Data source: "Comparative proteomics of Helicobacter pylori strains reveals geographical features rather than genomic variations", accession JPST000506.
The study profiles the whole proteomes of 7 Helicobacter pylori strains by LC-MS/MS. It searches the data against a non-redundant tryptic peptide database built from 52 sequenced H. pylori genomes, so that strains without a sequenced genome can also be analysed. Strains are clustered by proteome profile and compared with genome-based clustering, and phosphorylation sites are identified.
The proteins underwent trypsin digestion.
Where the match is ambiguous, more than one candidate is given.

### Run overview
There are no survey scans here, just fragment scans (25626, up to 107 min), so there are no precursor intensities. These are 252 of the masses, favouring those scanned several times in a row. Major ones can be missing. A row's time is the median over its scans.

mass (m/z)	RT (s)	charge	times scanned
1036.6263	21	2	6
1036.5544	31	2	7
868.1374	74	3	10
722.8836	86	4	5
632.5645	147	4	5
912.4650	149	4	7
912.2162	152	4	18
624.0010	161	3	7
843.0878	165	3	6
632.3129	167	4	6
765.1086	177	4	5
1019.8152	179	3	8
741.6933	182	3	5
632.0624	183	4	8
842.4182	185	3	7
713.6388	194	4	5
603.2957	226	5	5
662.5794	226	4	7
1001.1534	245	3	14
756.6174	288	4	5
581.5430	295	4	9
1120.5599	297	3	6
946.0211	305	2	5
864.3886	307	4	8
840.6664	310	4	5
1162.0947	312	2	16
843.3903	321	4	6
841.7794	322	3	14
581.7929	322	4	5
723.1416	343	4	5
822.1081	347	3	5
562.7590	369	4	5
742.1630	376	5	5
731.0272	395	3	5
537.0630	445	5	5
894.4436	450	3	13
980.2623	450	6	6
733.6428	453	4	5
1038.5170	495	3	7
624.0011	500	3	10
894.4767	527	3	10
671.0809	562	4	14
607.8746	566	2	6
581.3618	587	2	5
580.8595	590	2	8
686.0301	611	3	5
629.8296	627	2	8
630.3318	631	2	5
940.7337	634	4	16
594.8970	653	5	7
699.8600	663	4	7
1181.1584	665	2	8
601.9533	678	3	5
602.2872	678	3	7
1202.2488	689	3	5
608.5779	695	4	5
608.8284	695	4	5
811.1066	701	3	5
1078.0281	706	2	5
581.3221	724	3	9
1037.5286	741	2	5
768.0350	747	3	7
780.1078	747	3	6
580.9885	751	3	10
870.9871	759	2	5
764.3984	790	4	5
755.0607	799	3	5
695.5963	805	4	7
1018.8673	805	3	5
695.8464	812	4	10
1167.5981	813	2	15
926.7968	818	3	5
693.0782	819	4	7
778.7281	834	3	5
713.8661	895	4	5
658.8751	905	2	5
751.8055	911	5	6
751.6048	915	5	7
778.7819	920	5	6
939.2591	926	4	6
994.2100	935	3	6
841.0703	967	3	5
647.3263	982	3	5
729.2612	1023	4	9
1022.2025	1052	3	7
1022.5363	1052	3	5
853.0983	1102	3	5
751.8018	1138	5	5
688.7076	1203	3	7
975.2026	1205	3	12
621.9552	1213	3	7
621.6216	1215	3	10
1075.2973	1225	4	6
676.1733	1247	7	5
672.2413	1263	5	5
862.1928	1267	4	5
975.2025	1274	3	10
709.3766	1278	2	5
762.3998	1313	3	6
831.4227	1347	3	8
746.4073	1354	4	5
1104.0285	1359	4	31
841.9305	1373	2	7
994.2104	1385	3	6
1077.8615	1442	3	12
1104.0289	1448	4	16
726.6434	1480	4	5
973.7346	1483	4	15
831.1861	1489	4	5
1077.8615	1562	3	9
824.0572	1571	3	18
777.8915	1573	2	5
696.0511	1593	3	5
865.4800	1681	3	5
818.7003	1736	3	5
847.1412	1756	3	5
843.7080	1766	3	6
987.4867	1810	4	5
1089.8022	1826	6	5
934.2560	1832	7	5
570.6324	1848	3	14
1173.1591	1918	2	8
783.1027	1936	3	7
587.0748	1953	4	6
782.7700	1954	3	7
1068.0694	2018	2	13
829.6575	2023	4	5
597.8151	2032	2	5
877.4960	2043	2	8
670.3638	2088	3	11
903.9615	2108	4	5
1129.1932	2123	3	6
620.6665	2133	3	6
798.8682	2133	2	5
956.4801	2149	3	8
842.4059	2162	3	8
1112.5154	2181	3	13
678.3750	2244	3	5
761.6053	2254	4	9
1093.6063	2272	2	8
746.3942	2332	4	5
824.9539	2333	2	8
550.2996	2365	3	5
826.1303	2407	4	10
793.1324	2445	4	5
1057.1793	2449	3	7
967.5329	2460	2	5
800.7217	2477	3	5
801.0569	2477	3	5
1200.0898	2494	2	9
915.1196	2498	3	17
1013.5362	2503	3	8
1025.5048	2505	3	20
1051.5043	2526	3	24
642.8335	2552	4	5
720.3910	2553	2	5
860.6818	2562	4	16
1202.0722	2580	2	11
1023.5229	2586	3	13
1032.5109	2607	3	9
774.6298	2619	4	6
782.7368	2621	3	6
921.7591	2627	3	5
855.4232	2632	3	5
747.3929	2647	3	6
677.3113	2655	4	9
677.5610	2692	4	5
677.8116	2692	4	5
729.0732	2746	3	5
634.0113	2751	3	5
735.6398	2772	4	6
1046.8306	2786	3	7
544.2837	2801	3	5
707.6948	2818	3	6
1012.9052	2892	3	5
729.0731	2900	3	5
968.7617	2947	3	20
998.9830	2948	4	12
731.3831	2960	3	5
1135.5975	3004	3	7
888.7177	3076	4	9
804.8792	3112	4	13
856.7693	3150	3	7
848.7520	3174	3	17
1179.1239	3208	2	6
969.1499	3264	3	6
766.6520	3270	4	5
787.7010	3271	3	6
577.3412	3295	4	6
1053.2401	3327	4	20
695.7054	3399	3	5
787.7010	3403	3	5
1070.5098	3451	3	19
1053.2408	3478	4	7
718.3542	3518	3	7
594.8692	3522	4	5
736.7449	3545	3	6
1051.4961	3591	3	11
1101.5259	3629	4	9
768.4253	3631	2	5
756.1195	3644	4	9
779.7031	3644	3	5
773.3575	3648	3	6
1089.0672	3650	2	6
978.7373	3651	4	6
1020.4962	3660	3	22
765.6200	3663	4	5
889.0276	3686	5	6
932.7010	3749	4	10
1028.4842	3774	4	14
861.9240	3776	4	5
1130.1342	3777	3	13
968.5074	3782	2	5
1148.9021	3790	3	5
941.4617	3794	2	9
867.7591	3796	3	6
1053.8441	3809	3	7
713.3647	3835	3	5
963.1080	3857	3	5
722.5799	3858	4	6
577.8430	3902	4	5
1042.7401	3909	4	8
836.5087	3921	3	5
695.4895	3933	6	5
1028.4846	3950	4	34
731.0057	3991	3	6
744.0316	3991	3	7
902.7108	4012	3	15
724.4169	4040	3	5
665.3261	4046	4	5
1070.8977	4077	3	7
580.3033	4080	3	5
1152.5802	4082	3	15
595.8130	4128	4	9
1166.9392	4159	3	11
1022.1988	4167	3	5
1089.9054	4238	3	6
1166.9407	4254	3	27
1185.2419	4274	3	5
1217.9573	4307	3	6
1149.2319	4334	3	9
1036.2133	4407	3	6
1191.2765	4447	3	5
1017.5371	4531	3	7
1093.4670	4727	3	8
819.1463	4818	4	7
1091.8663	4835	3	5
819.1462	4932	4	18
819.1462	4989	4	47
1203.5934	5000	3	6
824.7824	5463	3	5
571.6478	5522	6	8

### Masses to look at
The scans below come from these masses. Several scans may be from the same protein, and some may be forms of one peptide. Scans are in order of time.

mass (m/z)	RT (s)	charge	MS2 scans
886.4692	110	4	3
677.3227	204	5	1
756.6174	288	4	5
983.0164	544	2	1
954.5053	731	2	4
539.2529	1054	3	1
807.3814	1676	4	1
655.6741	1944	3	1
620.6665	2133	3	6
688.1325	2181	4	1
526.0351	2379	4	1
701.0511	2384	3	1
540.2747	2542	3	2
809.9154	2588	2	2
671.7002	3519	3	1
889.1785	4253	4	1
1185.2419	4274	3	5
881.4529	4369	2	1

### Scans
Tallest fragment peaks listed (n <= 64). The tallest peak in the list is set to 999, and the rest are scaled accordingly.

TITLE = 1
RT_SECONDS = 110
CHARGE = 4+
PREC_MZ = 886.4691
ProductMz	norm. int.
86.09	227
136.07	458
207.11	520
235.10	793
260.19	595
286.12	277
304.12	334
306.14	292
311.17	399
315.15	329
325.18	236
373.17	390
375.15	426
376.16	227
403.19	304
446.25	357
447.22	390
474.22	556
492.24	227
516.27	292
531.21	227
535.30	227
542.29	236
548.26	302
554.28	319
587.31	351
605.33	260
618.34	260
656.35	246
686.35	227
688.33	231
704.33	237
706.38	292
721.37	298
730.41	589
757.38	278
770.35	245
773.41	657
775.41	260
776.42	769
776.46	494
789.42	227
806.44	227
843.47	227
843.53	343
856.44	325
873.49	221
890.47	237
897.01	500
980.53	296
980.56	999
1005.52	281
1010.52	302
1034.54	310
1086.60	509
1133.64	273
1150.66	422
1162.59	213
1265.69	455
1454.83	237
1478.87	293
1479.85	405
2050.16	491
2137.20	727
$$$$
Proposed peptide: AYASVITTSDVAVQSGSLSNLTLNGIHLGNIADIK, probability 90%
Peak annotations:
m/z 446.25: y4+
m/z 730.41: y7+
m/z 980.56: y9+
m/z 1150.66: y11+
m/z 1478.87: y14+
m/z 897.01: y17++
m/z 2050.16: y20+
m/z 2137.20: y21+
m/z 492.24: b5+
m/z 605.33: b6+
m/z 706.38: b7+
m/z 1133.64: y11-NH3+
m/z 789.42: b8-H2O+
m/z 304.12: internal TSD
m/z 373.17: internal SDVA

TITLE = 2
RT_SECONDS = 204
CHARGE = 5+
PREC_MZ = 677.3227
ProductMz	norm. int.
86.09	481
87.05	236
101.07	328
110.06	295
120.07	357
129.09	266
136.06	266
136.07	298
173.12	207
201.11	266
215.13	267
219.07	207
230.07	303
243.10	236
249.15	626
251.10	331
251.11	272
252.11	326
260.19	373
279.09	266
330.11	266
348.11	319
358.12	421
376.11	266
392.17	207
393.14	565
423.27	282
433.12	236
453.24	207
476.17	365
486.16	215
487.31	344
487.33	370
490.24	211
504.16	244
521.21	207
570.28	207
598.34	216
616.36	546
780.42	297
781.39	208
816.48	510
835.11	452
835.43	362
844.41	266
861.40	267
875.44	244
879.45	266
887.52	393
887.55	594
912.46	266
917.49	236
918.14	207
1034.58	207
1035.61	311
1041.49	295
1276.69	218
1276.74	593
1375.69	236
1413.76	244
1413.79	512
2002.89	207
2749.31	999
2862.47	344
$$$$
Proposed peptide: GANDYIDMFEDTHTLFVHNQFASLEALKR, probability 90%
Peak annotations:
m/z 487.33: y4+
m/z 616.36: y5+
m/z 816.48: y7+
m/z 887.52: y8+
m/z 1034.58: y9+
m/z 1276.69: y11+
m/z 1413.76: y12+
m/z 835.11: y21+++
m/z 2749.31: y23+
m/z 2862.47: y24+
m/z 521.21: b5+
m/z 504.16: b5-NH3+
m/z 393.14: internal NDY
m/z 453.24: internal THTL
m/z 86.09: L/I immonium
m/z 136.07: Y immonium

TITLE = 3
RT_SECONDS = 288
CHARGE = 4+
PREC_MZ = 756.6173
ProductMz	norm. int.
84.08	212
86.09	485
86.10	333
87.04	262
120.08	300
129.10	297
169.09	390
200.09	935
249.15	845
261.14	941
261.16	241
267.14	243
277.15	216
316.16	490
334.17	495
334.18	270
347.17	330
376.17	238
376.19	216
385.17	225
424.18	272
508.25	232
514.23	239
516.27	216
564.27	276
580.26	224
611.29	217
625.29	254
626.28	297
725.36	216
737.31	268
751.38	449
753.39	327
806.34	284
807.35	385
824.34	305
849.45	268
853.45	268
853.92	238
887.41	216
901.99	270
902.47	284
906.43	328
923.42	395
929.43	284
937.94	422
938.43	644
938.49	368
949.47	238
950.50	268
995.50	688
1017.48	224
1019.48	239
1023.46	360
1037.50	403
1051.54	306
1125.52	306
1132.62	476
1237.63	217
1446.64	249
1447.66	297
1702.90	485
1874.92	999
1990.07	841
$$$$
Proposed peptide: AQFFENSVLLPAFINAHTHFEFSN(+0.98)NK, probability 50%; alternatively AQFFENSVLLPAFINAHTHFEFSNN(+0.98)K, probability 10%
Positional isomers that this scan does not fully resolve.
Peak annotations for the first candidate:
m/z 261.16: y2+
m/z 376.19: y3+
m/z 1023.46: y8+
m/z 1446.64: y12+
m/z 1874.92: y16+
m/z 937.94: y16++
m/z 347.17: b3+
m/z 824.34: b7+
m/z 923.42: b8+
m/z 950.50: b17++
m/z 929.43: y16-NH3++
m/z 806.34: b7-H2O+
m/z 1019.48: b9-NH3+
m/z 376.17: internal HTH
m/z 120.08: F immonium
m/z 938.43: y16++ 13C

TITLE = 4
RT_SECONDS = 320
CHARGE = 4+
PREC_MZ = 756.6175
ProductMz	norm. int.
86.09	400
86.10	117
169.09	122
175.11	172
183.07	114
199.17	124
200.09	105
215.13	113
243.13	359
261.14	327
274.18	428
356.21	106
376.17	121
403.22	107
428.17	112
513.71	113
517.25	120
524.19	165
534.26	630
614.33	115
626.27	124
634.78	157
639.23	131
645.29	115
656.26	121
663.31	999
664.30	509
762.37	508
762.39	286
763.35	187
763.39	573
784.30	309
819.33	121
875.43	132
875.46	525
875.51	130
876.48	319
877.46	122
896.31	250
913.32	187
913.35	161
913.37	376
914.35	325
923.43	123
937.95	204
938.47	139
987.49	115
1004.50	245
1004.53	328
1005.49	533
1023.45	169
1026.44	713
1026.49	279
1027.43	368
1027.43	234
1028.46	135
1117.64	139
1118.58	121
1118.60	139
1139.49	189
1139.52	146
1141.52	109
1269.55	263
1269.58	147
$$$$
Proposed peptide: unidentified

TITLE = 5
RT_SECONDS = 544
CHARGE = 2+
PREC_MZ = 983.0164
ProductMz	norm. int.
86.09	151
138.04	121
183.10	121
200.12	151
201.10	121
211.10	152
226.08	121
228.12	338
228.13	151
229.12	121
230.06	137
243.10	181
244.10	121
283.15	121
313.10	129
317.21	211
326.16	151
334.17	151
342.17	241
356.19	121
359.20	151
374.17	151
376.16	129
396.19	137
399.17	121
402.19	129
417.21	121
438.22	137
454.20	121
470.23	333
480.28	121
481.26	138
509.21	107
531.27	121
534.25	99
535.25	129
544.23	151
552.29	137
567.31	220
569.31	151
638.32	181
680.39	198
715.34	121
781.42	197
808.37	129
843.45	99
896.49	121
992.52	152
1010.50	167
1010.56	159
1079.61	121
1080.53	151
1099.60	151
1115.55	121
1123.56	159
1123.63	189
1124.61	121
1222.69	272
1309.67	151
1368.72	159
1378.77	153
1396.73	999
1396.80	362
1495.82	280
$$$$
Proposed peptide: no peptide assigned

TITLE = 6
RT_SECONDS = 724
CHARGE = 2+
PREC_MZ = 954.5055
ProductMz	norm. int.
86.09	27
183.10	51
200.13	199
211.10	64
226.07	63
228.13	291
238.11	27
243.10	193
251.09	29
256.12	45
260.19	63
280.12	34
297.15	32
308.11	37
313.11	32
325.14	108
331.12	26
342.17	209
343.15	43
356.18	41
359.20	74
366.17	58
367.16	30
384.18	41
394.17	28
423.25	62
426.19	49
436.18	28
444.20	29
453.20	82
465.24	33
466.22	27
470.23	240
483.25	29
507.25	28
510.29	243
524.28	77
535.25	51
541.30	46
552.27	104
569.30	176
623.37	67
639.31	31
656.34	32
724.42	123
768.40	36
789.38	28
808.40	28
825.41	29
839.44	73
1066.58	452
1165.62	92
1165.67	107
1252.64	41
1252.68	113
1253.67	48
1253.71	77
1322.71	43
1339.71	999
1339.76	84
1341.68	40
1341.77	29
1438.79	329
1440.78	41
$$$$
Proposed peptide: NLNQVSSVINDTISYLK, probability 99%
Peak annotations:
m/z 423.25: y3+
m/z 510.29: y4+
m/z 623.37: y5+
m/z 724.42: y6+
m/z 839.44: y7+
m/z 1066.58: y9+
m/z 1165.67: y10+
m/z 1252.68: y11+
m/z 1339.71: y12+
m/z 1438.79: y13+
m/z 342.17: b3+
m/z 470.23: b4+
m/z 569.30: b5+
m/z 656.34: b6+
m/z 1322.71: y12-NH3+
m/z 453.20: b4-NH3+
m/z 552.27: b5-NH3+
m/z 639.31: b6-NH3+
m/z 825.41: b8-NH3+
m/z 541.30: a5+
m/z 86.09: L/I immonium

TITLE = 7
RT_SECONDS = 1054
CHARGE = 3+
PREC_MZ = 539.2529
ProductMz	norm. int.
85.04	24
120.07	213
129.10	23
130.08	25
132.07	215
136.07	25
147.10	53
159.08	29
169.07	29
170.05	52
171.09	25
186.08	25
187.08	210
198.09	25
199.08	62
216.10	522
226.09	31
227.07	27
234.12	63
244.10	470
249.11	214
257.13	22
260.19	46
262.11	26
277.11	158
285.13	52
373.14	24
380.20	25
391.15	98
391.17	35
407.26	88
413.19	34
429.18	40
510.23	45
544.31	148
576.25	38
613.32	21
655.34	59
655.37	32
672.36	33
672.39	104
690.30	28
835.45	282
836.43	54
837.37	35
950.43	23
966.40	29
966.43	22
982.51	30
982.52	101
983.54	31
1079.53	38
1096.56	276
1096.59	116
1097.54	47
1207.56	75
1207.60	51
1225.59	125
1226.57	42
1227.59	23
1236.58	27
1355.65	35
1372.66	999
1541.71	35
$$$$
Proposed peptide: GWFENFYQHFLK, probability 99%
Peak annotations:
m/z 260.19: y2+
m/z 407.26: y3+
m/z 544.31: y4+
m/z 672.39: y5+
m/z 835.45: y6+
m/z 982.51: y7+
m/z 1096.56: y8+
m/z 1225.59: y9+
m/z 1372.66: y10+
m/z 391.17: b3+
m/z 655.37: y5-NH3+
m/z 1079.53: y8-NH3+
m/z 1207.60: y9-H2O+
m/z 1355.65: y10-NH3+
m/z 1541.71: y11-NH3+
m/z 576.25: internal FYQH

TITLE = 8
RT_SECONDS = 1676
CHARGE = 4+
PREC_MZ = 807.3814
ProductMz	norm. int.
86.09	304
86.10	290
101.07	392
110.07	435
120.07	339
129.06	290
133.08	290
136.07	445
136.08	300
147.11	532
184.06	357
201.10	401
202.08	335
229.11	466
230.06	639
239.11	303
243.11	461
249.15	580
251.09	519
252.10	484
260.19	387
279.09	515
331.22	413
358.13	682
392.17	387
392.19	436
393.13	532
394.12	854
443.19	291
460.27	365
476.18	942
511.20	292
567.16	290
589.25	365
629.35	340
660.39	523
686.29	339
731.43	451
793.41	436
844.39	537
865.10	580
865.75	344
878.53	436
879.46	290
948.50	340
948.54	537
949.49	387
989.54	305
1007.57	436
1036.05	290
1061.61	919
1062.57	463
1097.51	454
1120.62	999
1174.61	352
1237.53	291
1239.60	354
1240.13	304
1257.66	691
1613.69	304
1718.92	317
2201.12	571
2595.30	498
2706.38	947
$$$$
Compared with scan 2, this peptide measures about 156.08 Da lighter. Moved by the same mass: that scan's y5+ to 460.27 (y4+ here), y7+ to 660.39 (y6+ here), y8+ to 731.43 (y7+ here), y11+ to 1120.62 (y10+ here), y12+ to 1257.66 (y11+ here).
Proposed peptide: GANDYIDMFEDTHTLFVHNQFASLEALK, probability 90%
Peak annotations:
m/z 460.27: y4+
m/z 660.39: y6+
m/z 731.43: y7+
m/z 1120.62: y10+
m/z 1257.66: y11+
m/z 1036.05: y18++
m/z 1239.60: y21++
m/z 865.10: y22+++
m/z 2706.38: y23+
m/z 243.11: b3+
m/z 989.54: y9-NH3+
m/z 86.10: L/I immonium

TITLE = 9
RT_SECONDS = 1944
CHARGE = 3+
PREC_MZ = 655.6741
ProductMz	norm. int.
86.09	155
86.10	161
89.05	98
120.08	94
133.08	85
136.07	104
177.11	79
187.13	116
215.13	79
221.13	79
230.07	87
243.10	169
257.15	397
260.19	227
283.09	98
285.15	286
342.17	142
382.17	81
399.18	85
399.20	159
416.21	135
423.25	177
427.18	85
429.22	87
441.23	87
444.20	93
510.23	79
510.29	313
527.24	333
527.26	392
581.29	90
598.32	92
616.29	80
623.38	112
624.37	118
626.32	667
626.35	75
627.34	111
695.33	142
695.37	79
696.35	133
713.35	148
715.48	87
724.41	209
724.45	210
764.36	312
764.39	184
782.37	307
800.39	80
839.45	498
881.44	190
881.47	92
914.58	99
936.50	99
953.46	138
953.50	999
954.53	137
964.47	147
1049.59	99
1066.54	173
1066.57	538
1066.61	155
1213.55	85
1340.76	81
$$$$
Relative to scan 6, this peptide measures about 57.00 Da heavier. Shared peaks include scan 6's y4+, y5+, y6+, y7+ and y9+. Shifted by that mass: that scan's b6+ to 713.35.
Proposed peptide: (+57.02)-NLNQVSSVINDTISYLK, probability 70%
Peak annotations:
m/z 510.29: y4+
m/z 623.38: y5+
m/z 724.41: y6+
m/z 839.45: y7+
m/z 953.50: y8+
m/z 1066.57: y9+
m/z 399.20: b3+
m/z 527.26: b4+
m/z 626.32: b5+
m/z 713.35: b6+
m/z 800.39: b7+
m/z 382.17: b3-NH3+
m/z 510.23: b4-NH3+
m/z 782.37: b7-H2O+
m/z 881.44: b8-H2O+
m/z 86.10: L/I immonium

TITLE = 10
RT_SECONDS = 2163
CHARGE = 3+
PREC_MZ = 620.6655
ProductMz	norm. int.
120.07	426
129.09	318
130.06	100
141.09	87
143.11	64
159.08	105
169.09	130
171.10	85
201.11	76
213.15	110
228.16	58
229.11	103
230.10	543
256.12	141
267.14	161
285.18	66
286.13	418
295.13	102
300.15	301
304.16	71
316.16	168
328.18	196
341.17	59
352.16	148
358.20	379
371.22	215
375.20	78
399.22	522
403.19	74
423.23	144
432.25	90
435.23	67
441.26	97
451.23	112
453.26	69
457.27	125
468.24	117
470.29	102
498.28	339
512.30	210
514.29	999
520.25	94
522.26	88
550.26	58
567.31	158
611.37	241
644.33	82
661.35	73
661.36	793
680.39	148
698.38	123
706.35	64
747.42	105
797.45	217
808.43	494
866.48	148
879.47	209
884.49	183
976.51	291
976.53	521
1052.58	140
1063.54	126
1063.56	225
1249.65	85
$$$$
Proposed peptide: (+42.01)-GTVVVGELPAGGPRSFFK, probability 60%
Peak annotations:
m/z 1063.56: y10+
m/z 300.15: b3+
m/z 399.22: b4+
m/z 498.28: b5+
m/z 797.45: b8+
m/z 644.33: y12-H2O++

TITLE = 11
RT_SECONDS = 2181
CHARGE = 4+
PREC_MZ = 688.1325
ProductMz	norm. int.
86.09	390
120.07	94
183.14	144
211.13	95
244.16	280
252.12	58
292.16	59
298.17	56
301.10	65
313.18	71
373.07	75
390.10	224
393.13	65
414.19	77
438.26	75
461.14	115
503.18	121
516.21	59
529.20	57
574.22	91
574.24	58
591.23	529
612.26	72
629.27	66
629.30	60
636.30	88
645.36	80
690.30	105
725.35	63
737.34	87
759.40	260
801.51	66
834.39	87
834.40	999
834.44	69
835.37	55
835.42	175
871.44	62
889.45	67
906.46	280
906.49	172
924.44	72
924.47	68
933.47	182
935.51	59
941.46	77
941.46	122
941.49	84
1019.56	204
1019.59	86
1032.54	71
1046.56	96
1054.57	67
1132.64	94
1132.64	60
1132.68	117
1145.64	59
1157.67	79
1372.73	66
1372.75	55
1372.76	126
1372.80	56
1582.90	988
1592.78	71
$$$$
Proposed peptide: DANNTLIQALIPISQDLQIHIYKK, probability 90%
Peak annotations:
m/z 801.51: y6+
m/z 1157.67: y9+
m/z 1372.76: y11+
m/z 1582.90: y13+
m/z 516.21: b5+
m/z 941.46: b9+
m/z 1054.57: b10+
m/z 612.26: b6-NH3+
m/z 725.35: b7-NH3+
m/z 924.44: b9-NH3+

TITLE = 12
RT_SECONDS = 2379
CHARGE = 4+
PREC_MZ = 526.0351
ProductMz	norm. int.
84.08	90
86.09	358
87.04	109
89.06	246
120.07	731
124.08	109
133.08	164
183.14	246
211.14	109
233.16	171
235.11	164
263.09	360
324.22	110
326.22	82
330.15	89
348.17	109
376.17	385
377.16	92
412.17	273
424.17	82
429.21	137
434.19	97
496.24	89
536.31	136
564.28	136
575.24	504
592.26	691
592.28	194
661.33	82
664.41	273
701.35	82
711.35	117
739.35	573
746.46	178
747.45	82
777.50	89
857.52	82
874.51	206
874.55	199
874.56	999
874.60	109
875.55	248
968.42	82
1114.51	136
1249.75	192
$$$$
Proposed peptide: KGENYFLDFIPIIFTRK, probability 99%
Peak annotations:
m/z 664.41: y5+
m/z 777.50: y6+
m/z 874.55: y7+
m/z 1249.75: y10+
m/z 429.21: b4+
m/z 592.26: b5+
m/z 739.35: b6+
m/z 1114.51: b9+
m/z 857.52: y7-NH3+
m/z 575.24: b5-NH3+
m/z 564.28: a5+
m/z 711.35: a6+
m/z 86.09: L/I immonium

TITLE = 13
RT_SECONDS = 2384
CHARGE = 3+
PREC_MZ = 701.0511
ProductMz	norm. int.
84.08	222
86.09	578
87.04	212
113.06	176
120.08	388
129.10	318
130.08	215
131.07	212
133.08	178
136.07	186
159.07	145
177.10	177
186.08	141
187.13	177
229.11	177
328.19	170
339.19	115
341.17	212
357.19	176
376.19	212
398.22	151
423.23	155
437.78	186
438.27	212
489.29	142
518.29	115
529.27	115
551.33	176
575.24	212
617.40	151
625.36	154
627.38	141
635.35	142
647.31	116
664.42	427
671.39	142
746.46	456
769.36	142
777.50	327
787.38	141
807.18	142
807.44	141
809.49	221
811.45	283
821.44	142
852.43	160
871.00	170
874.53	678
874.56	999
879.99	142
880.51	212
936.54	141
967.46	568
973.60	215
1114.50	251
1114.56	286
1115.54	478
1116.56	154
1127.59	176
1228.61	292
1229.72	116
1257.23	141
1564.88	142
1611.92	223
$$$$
The same neutral mass as scan 12, at another charge and at about the same time. The peaks in common include that scan's b9+, y5+, y6+ and y7+.
Proposed peptide: KGENYFLDFIPIIFTRK, probability 90%
Peak annotations:
m/z 551.33: y4+
m/z 664.42: y5+
m/z 777.50: y6+
m/z 874.56: y7+
m/z 437.78: y7++
m/z 625.36: y10++
m/z 852.43: b7+
m/z 967.46: b8+
m/z 1114.50: b9+
m/z 130.08: y1-NH3+
m/z 575.24: b5-NH3+
m/z 376.19: internal FLD
m/z 86.09: L/I immonium

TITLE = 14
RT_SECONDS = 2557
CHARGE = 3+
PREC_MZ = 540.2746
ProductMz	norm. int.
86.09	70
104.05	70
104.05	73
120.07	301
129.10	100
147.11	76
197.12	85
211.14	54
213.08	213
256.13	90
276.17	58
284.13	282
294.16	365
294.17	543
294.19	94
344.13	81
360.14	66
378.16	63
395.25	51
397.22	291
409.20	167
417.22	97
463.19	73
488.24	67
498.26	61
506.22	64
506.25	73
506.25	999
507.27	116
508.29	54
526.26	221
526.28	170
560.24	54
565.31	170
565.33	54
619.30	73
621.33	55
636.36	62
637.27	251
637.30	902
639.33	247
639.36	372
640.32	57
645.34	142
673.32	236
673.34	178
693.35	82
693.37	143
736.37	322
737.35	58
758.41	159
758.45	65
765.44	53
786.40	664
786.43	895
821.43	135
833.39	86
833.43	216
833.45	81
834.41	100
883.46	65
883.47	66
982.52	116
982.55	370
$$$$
Proposed peptide: IPWIEFPVMPDFK, probability 75%
Peak annotations:
m/z 409.20: y3+
m/z 506.25: y4+
m/z 637.30: y5+
m/z 736.37: y6+
m/z 833.43: y7+
m/z 417.22: y7++
m/z 397.22: b3+
m/z 639.36: b5+
m/z 786.43: b6+
m/z 883.47: b7+
m/z 982.55: b8+
m/z 619.30: y5-H2O+
m/z 621.33: b5-H2O+
m/z 344.13: internal MPD
m/z 86.09: L/I immonium
m/z 104.05: M immonium

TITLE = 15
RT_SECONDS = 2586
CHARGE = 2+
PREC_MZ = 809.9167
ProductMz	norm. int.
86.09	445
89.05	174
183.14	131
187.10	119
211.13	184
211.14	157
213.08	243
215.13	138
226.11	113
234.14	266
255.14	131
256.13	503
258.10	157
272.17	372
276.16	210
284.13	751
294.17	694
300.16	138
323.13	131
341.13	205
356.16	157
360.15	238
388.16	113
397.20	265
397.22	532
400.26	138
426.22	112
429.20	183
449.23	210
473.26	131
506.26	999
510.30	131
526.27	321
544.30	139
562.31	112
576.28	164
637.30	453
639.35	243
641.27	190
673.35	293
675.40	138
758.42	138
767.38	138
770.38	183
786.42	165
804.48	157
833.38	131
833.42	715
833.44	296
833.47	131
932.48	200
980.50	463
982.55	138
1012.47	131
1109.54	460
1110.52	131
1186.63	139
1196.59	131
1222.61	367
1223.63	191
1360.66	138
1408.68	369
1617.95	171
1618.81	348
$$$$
Proposed peptide: IPWIEFPVMPDFK, probability 75%
Peak annotations:
m/z 294.17: y2+
m/z 506.26: y4+
m/z 637.30: y5+
m/z 833.42: y7+
m/z 980.50: y8+
m/z 1109.54: y9+
m/z 1222.61: y10+
m/z 1408.68: y11+
m/z 211.14: b2+
m/z 397.22: b3+
m/z 510.30: b4+
m/z 639.35: b5+
m/z 786.42: b6+
m/z 982.55: b8+
m/z 758.42: a6+
m/z 526.27: internal PWIE
m/z 576.28: internal WIEF
m/z 770.38: internal PWIEFP
m/z 86.09: L/I immonium

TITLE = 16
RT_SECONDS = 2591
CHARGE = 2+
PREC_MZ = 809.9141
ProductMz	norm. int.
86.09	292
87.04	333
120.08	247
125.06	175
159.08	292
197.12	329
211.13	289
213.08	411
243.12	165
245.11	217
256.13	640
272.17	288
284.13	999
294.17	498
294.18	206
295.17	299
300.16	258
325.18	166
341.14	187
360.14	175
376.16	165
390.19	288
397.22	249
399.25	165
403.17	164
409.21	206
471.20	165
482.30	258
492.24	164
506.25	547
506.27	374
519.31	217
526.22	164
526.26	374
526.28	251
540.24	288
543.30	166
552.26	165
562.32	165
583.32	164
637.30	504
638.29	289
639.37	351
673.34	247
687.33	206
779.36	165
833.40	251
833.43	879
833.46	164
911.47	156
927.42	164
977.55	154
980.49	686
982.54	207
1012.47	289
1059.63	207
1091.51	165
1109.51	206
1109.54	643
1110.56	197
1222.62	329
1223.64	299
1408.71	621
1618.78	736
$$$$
Proposed peptide: IPWIEFPVMPDFK, probability 75%
Peak annotations:
m/z 294.18: y2+
m/z 409.21: y3+
m/z 506.25: y4+
m/z 637.30: y5+
m/z 833.43: y7+
m/z 980.49: y8+
m/z 1109.54: y9+
m/z 1222.62: y10+
m/z 1408.71: y11+
m/z 397.22: b3+
m/z 982.54: b8+
m/z 1091.51: y9-H2O+
m/z 526.26: internal PWIE
m/z 673.34: internal PWIEF
m/z 687.33: internal PVMPDF
m/z 86.09: L/I immonium

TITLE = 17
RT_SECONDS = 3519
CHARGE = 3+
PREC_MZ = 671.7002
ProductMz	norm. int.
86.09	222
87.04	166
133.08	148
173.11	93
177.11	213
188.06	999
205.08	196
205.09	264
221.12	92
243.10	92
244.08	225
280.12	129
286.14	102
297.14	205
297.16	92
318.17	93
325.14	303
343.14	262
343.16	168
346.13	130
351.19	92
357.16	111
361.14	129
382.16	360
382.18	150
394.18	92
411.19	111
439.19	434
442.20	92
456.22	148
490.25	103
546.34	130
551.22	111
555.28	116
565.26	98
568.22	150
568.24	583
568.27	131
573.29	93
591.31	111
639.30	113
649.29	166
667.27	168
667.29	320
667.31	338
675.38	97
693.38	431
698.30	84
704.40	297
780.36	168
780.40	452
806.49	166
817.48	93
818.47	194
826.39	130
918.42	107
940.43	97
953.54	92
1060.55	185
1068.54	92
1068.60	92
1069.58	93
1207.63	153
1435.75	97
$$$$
Proposed peptide: KVFDTLLQDFLFSQALK, probability 90%
Peak annotations:
m/z 693.38: y6+
m/z 953.54: y8+
m/z 591.31: b5+
m/z 704.40: b6+
m/z 817.48: b7+
m/z 1060.55: b9+
m/z 1207.63: b10+
m/z 675.38: y6-H2O+
m/z 573.29: b5-H2O+

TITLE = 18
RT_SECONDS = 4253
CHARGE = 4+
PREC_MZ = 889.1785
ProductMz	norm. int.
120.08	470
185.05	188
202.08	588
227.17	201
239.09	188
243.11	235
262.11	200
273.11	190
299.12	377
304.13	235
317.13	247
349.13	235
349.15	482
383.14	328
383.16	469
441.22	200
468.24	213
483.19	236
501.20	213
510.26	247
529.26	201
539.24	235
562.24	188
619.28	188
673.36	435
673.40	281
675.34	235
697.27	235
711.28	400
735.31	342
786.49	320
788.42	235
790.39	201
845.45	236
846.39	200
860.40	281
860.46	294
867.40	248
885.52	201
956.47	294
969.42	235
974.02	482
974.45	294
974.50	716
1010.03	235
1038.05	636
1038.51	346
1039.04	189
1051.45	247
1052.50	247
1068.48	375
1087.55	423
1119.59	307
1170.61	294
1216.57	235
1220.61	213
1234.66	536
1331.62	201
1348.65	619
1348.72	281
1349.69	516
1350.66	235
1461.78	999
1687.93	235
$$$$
Proposed peptide: SNFFNSASNVFTYGAGSDLLLNFINGGSNQNRK, probability 90%
Peak annotations:
m/z 974.50: y9+
m/z 1087.55: y10+
m/z 1234.66: y11+
m/z 1348.72: y12+
m/z 1461.78: y13+
m/z 1687.93: y15+
m/z 974.02: y18++
m/z 673.36: y19+++
m/z 1038.05: y20++
m/z 1119.59: y21++
m/z 349.15: b3+
m/z 969.42: b9+
m/z 1068.48: b10+
m/z 956.47: y9-H2O+
m/z 1051.45: b10-NH3+
m/z 120.08: F immonium

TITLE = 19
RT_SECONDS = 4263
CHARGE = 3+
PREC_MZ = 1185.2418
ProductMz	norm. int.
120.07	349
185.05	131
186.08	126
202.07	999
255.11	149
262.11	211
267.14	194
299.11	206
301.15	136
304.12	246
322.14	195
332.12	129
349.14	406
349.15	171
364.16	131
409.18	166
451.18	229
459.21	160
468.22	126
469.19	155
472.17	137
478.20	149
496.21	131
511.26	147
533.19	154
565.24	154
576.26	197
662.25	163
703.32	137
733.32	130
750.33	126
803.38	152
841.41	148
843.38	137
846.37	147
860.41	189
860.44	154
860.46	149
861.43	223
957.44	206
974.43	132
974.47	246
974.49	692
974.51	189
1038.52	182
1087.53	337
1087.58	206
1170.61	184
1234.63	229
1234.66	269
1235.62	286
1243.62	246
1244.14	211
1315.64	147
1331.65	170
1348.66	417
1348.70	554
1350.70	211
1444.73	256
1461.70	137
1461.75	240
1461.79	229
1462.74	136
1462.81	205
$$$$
The same neutral mass as scan 18, in a different charge state and at about the same time. Recurring here: that scan's b3+, y11+ and y13+.
Proposed peptide: SNFFNSASNVFTYGAGSDLLLNFINGGSNQNRK, probability 90%
Peak annotations:
m/z 860.44: y8+
m/z 974.47: y9+
m/z 1087.58: y10+
m/z 1234.63: y11+
m/z 1348.66: y12+
m/z 1461.75: y13+
m/z 1243.62: y23++
m/z 349.15: b3+
m/z 496.21: b4+
m/z 957.44: y9-NH3+
m/z 1331.65: y12-NH3+
m/z 1444.73: y13-NH3+
m/z 332.12: b3-NH3+
m/z 478.20: b4-H2O+
m/z 750.33: b7-H2O+
m/z 468.22: a4+
m/z 322.14: internal TYG
m/z 409.18: internal NFF

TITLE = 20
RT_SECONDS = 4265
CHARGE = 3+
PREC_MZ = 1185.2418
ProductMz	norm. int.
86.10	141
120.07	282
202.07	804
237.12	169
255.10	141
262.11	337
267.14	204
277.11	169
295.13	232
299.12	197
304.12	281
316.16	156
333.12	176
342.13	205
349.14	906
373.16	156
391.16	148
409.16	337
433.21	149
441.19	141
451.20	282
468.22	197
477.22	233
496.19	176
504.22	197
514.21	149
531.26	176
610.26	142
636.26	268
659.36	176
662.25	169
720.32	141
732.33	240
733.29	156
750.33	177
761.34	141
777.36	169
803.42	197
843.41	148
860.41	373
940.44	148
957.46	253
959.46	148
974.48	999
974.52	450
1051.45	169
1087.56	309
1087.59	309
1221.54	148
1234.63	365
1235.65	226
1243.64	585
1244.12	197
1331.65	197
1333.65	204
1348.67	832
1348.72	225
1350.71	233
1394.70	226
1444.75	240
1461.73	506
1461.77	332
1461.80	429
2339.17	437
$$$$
Same precursor as scan 19 and at about the same time. The peaks in common include scan 19's b3+, y9+, y10+, y11+, y12+, y13+ and y23++.
Proposed peptide: SNFFNSASNVFTYGAGSDLLLNFINGGSNQNRK, probability 90%
Peak annotations:
m/z 659.36: y5+
m/z 803.42: y7+
m/z 974.48: y9+
m/z 1087.56: y10+
m/z 1234.63: y11+
m/z 1348.67: y12+
m/z 1461.77: y13+
m/z 2339.17: y22+
m/z 1243.64: y23++
m/z 349.14: b3+
m/z 610.26: b5+
m/z 843.41: y8-NH3+
m/z 957.46: y9-NH3+
m/z 1331.65: y12-NH3+
m/z 1444.75: y13-NH3+
m/z 750.33: b7-H2O+
m/z 1051.45: b10-NH3+
m/z 86.10: L/I immonium

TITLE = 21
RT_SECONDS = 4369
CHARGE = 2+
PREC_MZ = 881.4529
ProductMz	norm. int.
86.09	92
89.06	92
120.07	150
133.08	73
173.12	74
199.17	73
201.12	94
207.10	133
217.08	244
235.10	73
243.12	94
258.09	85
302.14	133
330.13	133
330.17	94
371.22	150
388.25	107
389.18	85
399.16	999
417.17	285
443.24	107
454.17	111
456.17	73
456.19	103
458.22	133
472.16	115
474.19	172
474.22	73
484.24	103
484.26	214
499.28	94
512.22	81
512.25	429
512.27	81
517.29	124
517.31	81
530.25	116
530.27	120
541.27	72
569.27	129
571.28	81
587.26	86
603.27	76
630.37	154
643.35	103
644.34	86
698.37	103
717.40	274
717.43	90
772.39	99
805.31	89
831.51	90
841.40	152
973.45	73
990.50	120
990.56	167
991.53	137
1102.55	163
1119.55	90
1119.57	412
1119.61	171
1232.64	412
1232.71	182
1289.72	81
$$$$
Proposed peptide: (-17.03)-QAFSLIEC(+57.02)LSLEQIK, probability 90%
Peak annotations:
m/z 517.29: y4+
m/z 630.37: y5+
m/z 717.40: y6+
m/z 1119.57: y9+
m/z 1232.64: y10+
m/z 530.27: b5+
m/z 643.35: b6+
m/z 772.39: b7+
m/z 371.22: y3-NH3+
m/z 499.28: y4-H2O+
m/z 1102.55: y9-NH3+
m/z 399.16: b4-H2O+
m/z 512.25: b5-H2O+
m/z 330.17: internal SLE

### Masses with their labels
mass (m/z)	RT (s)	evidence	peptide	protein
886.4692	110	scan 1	AYASVITTSDVAVQSGSLSNLTLNGIHLGNIADIK	flaA
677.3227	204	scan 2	GANDYIDMFEDTHTLFVHNQFASLEALKR	Metal-dependent hydrolase (A0A7K1NYB4)
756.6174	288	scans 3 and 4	AQFFENSVLLPAFINAHTHFEFSN(+0.98)NK (only a guess)	Metal-dependent hydrolase (A0A7K1NYB4), if the peptide is right
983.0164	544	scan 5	unknown	-
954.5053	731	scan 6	NLNQVSSVINDTISYLK	Outer membrane protein (A0A7K1NYW6)
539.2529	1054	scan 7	GWFENFYQHFLK	Metal-dependent hydrolase (A0A7K1NYB4)
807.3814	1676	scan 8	GANDYIDMFEDTHTLFVHNQFASLEALK	Metal-dependent hydrolase (A0A7K1NYB4)
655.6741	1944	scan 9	(+57.02)-NLNQVSSVINDTISYLK (uncertain)	Outer membrane protein (A0A7K1NYW6), if the peptide is right
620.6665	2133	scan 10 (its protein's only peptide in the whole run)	(+42.01)-GTVVVGELPAGGPRSFFK (uncertain)	cagA, if the peptide is right (rests on one peptide)
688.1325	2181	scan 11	DANNTLIQALIPISQDLQIHIYKK	Metalloendopeptidase like protein (A0A377IRH3)
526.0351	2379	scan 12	KGENYFLDFIPIIFTRK	a variant or close relative of Metalloendopeptidase like protein (A0A377IRH3)
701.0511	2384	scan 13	KGENYFLDFIPIIFTRK	a variant or close relative of Metalloendopeptidase like protein (A0A377IRH3)
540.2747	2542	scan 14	IPWIEFPVMPDFK (uncertain)	-
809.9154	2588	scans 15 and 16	IPWIEFPVMPDFK (uncertain)	-
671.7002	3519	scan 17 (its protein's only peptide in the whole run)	KVFDTLLQDFLFSQALK	a variant or close relative of Peptidase M23 (A0A2A6XGI0) (rests on one peptide)
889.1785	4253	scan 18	SNFFNSASNVFTYGAGSDLLLNFINGGSNQNRK	Outer membrane protein (A0A7K1NYW6)
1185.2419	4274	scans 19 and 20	SNFFNSASNVFTYGAGSDLLLNFINGGSNQNRK	Outer membrane protein (A0A7K1NYW6)
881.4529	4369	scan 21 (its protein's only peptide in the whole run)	(-17.03)-QAFSLIEC(+57.02)LSLEQIK	Uncharacterized protein (A0AAE7DUJ0) (rests on one peptide)

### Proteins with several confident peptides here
- Scans 2, 7 and 8: 3 peptides of Metal-dependent hydrolase (F7218_00820, A0A7K1NYB4). These scans cover residues 223-234 and 244-272 of its 409 residues. Scan 3 may belong here too.
- Scans 6, 18, 19 and 20: 2 peptides of Outer membrane protein (F7218_00640, A0A7K1NYW6). These scans cover residues 245-261 and 365-397 of its 491 residues. Scan 9 may belong here too.
- Scans 11, 12 and 13: 2 peptides of Metalloendopeptidase like protein (NCTC13338_01021, A0A377IRH3) or of its close relatives.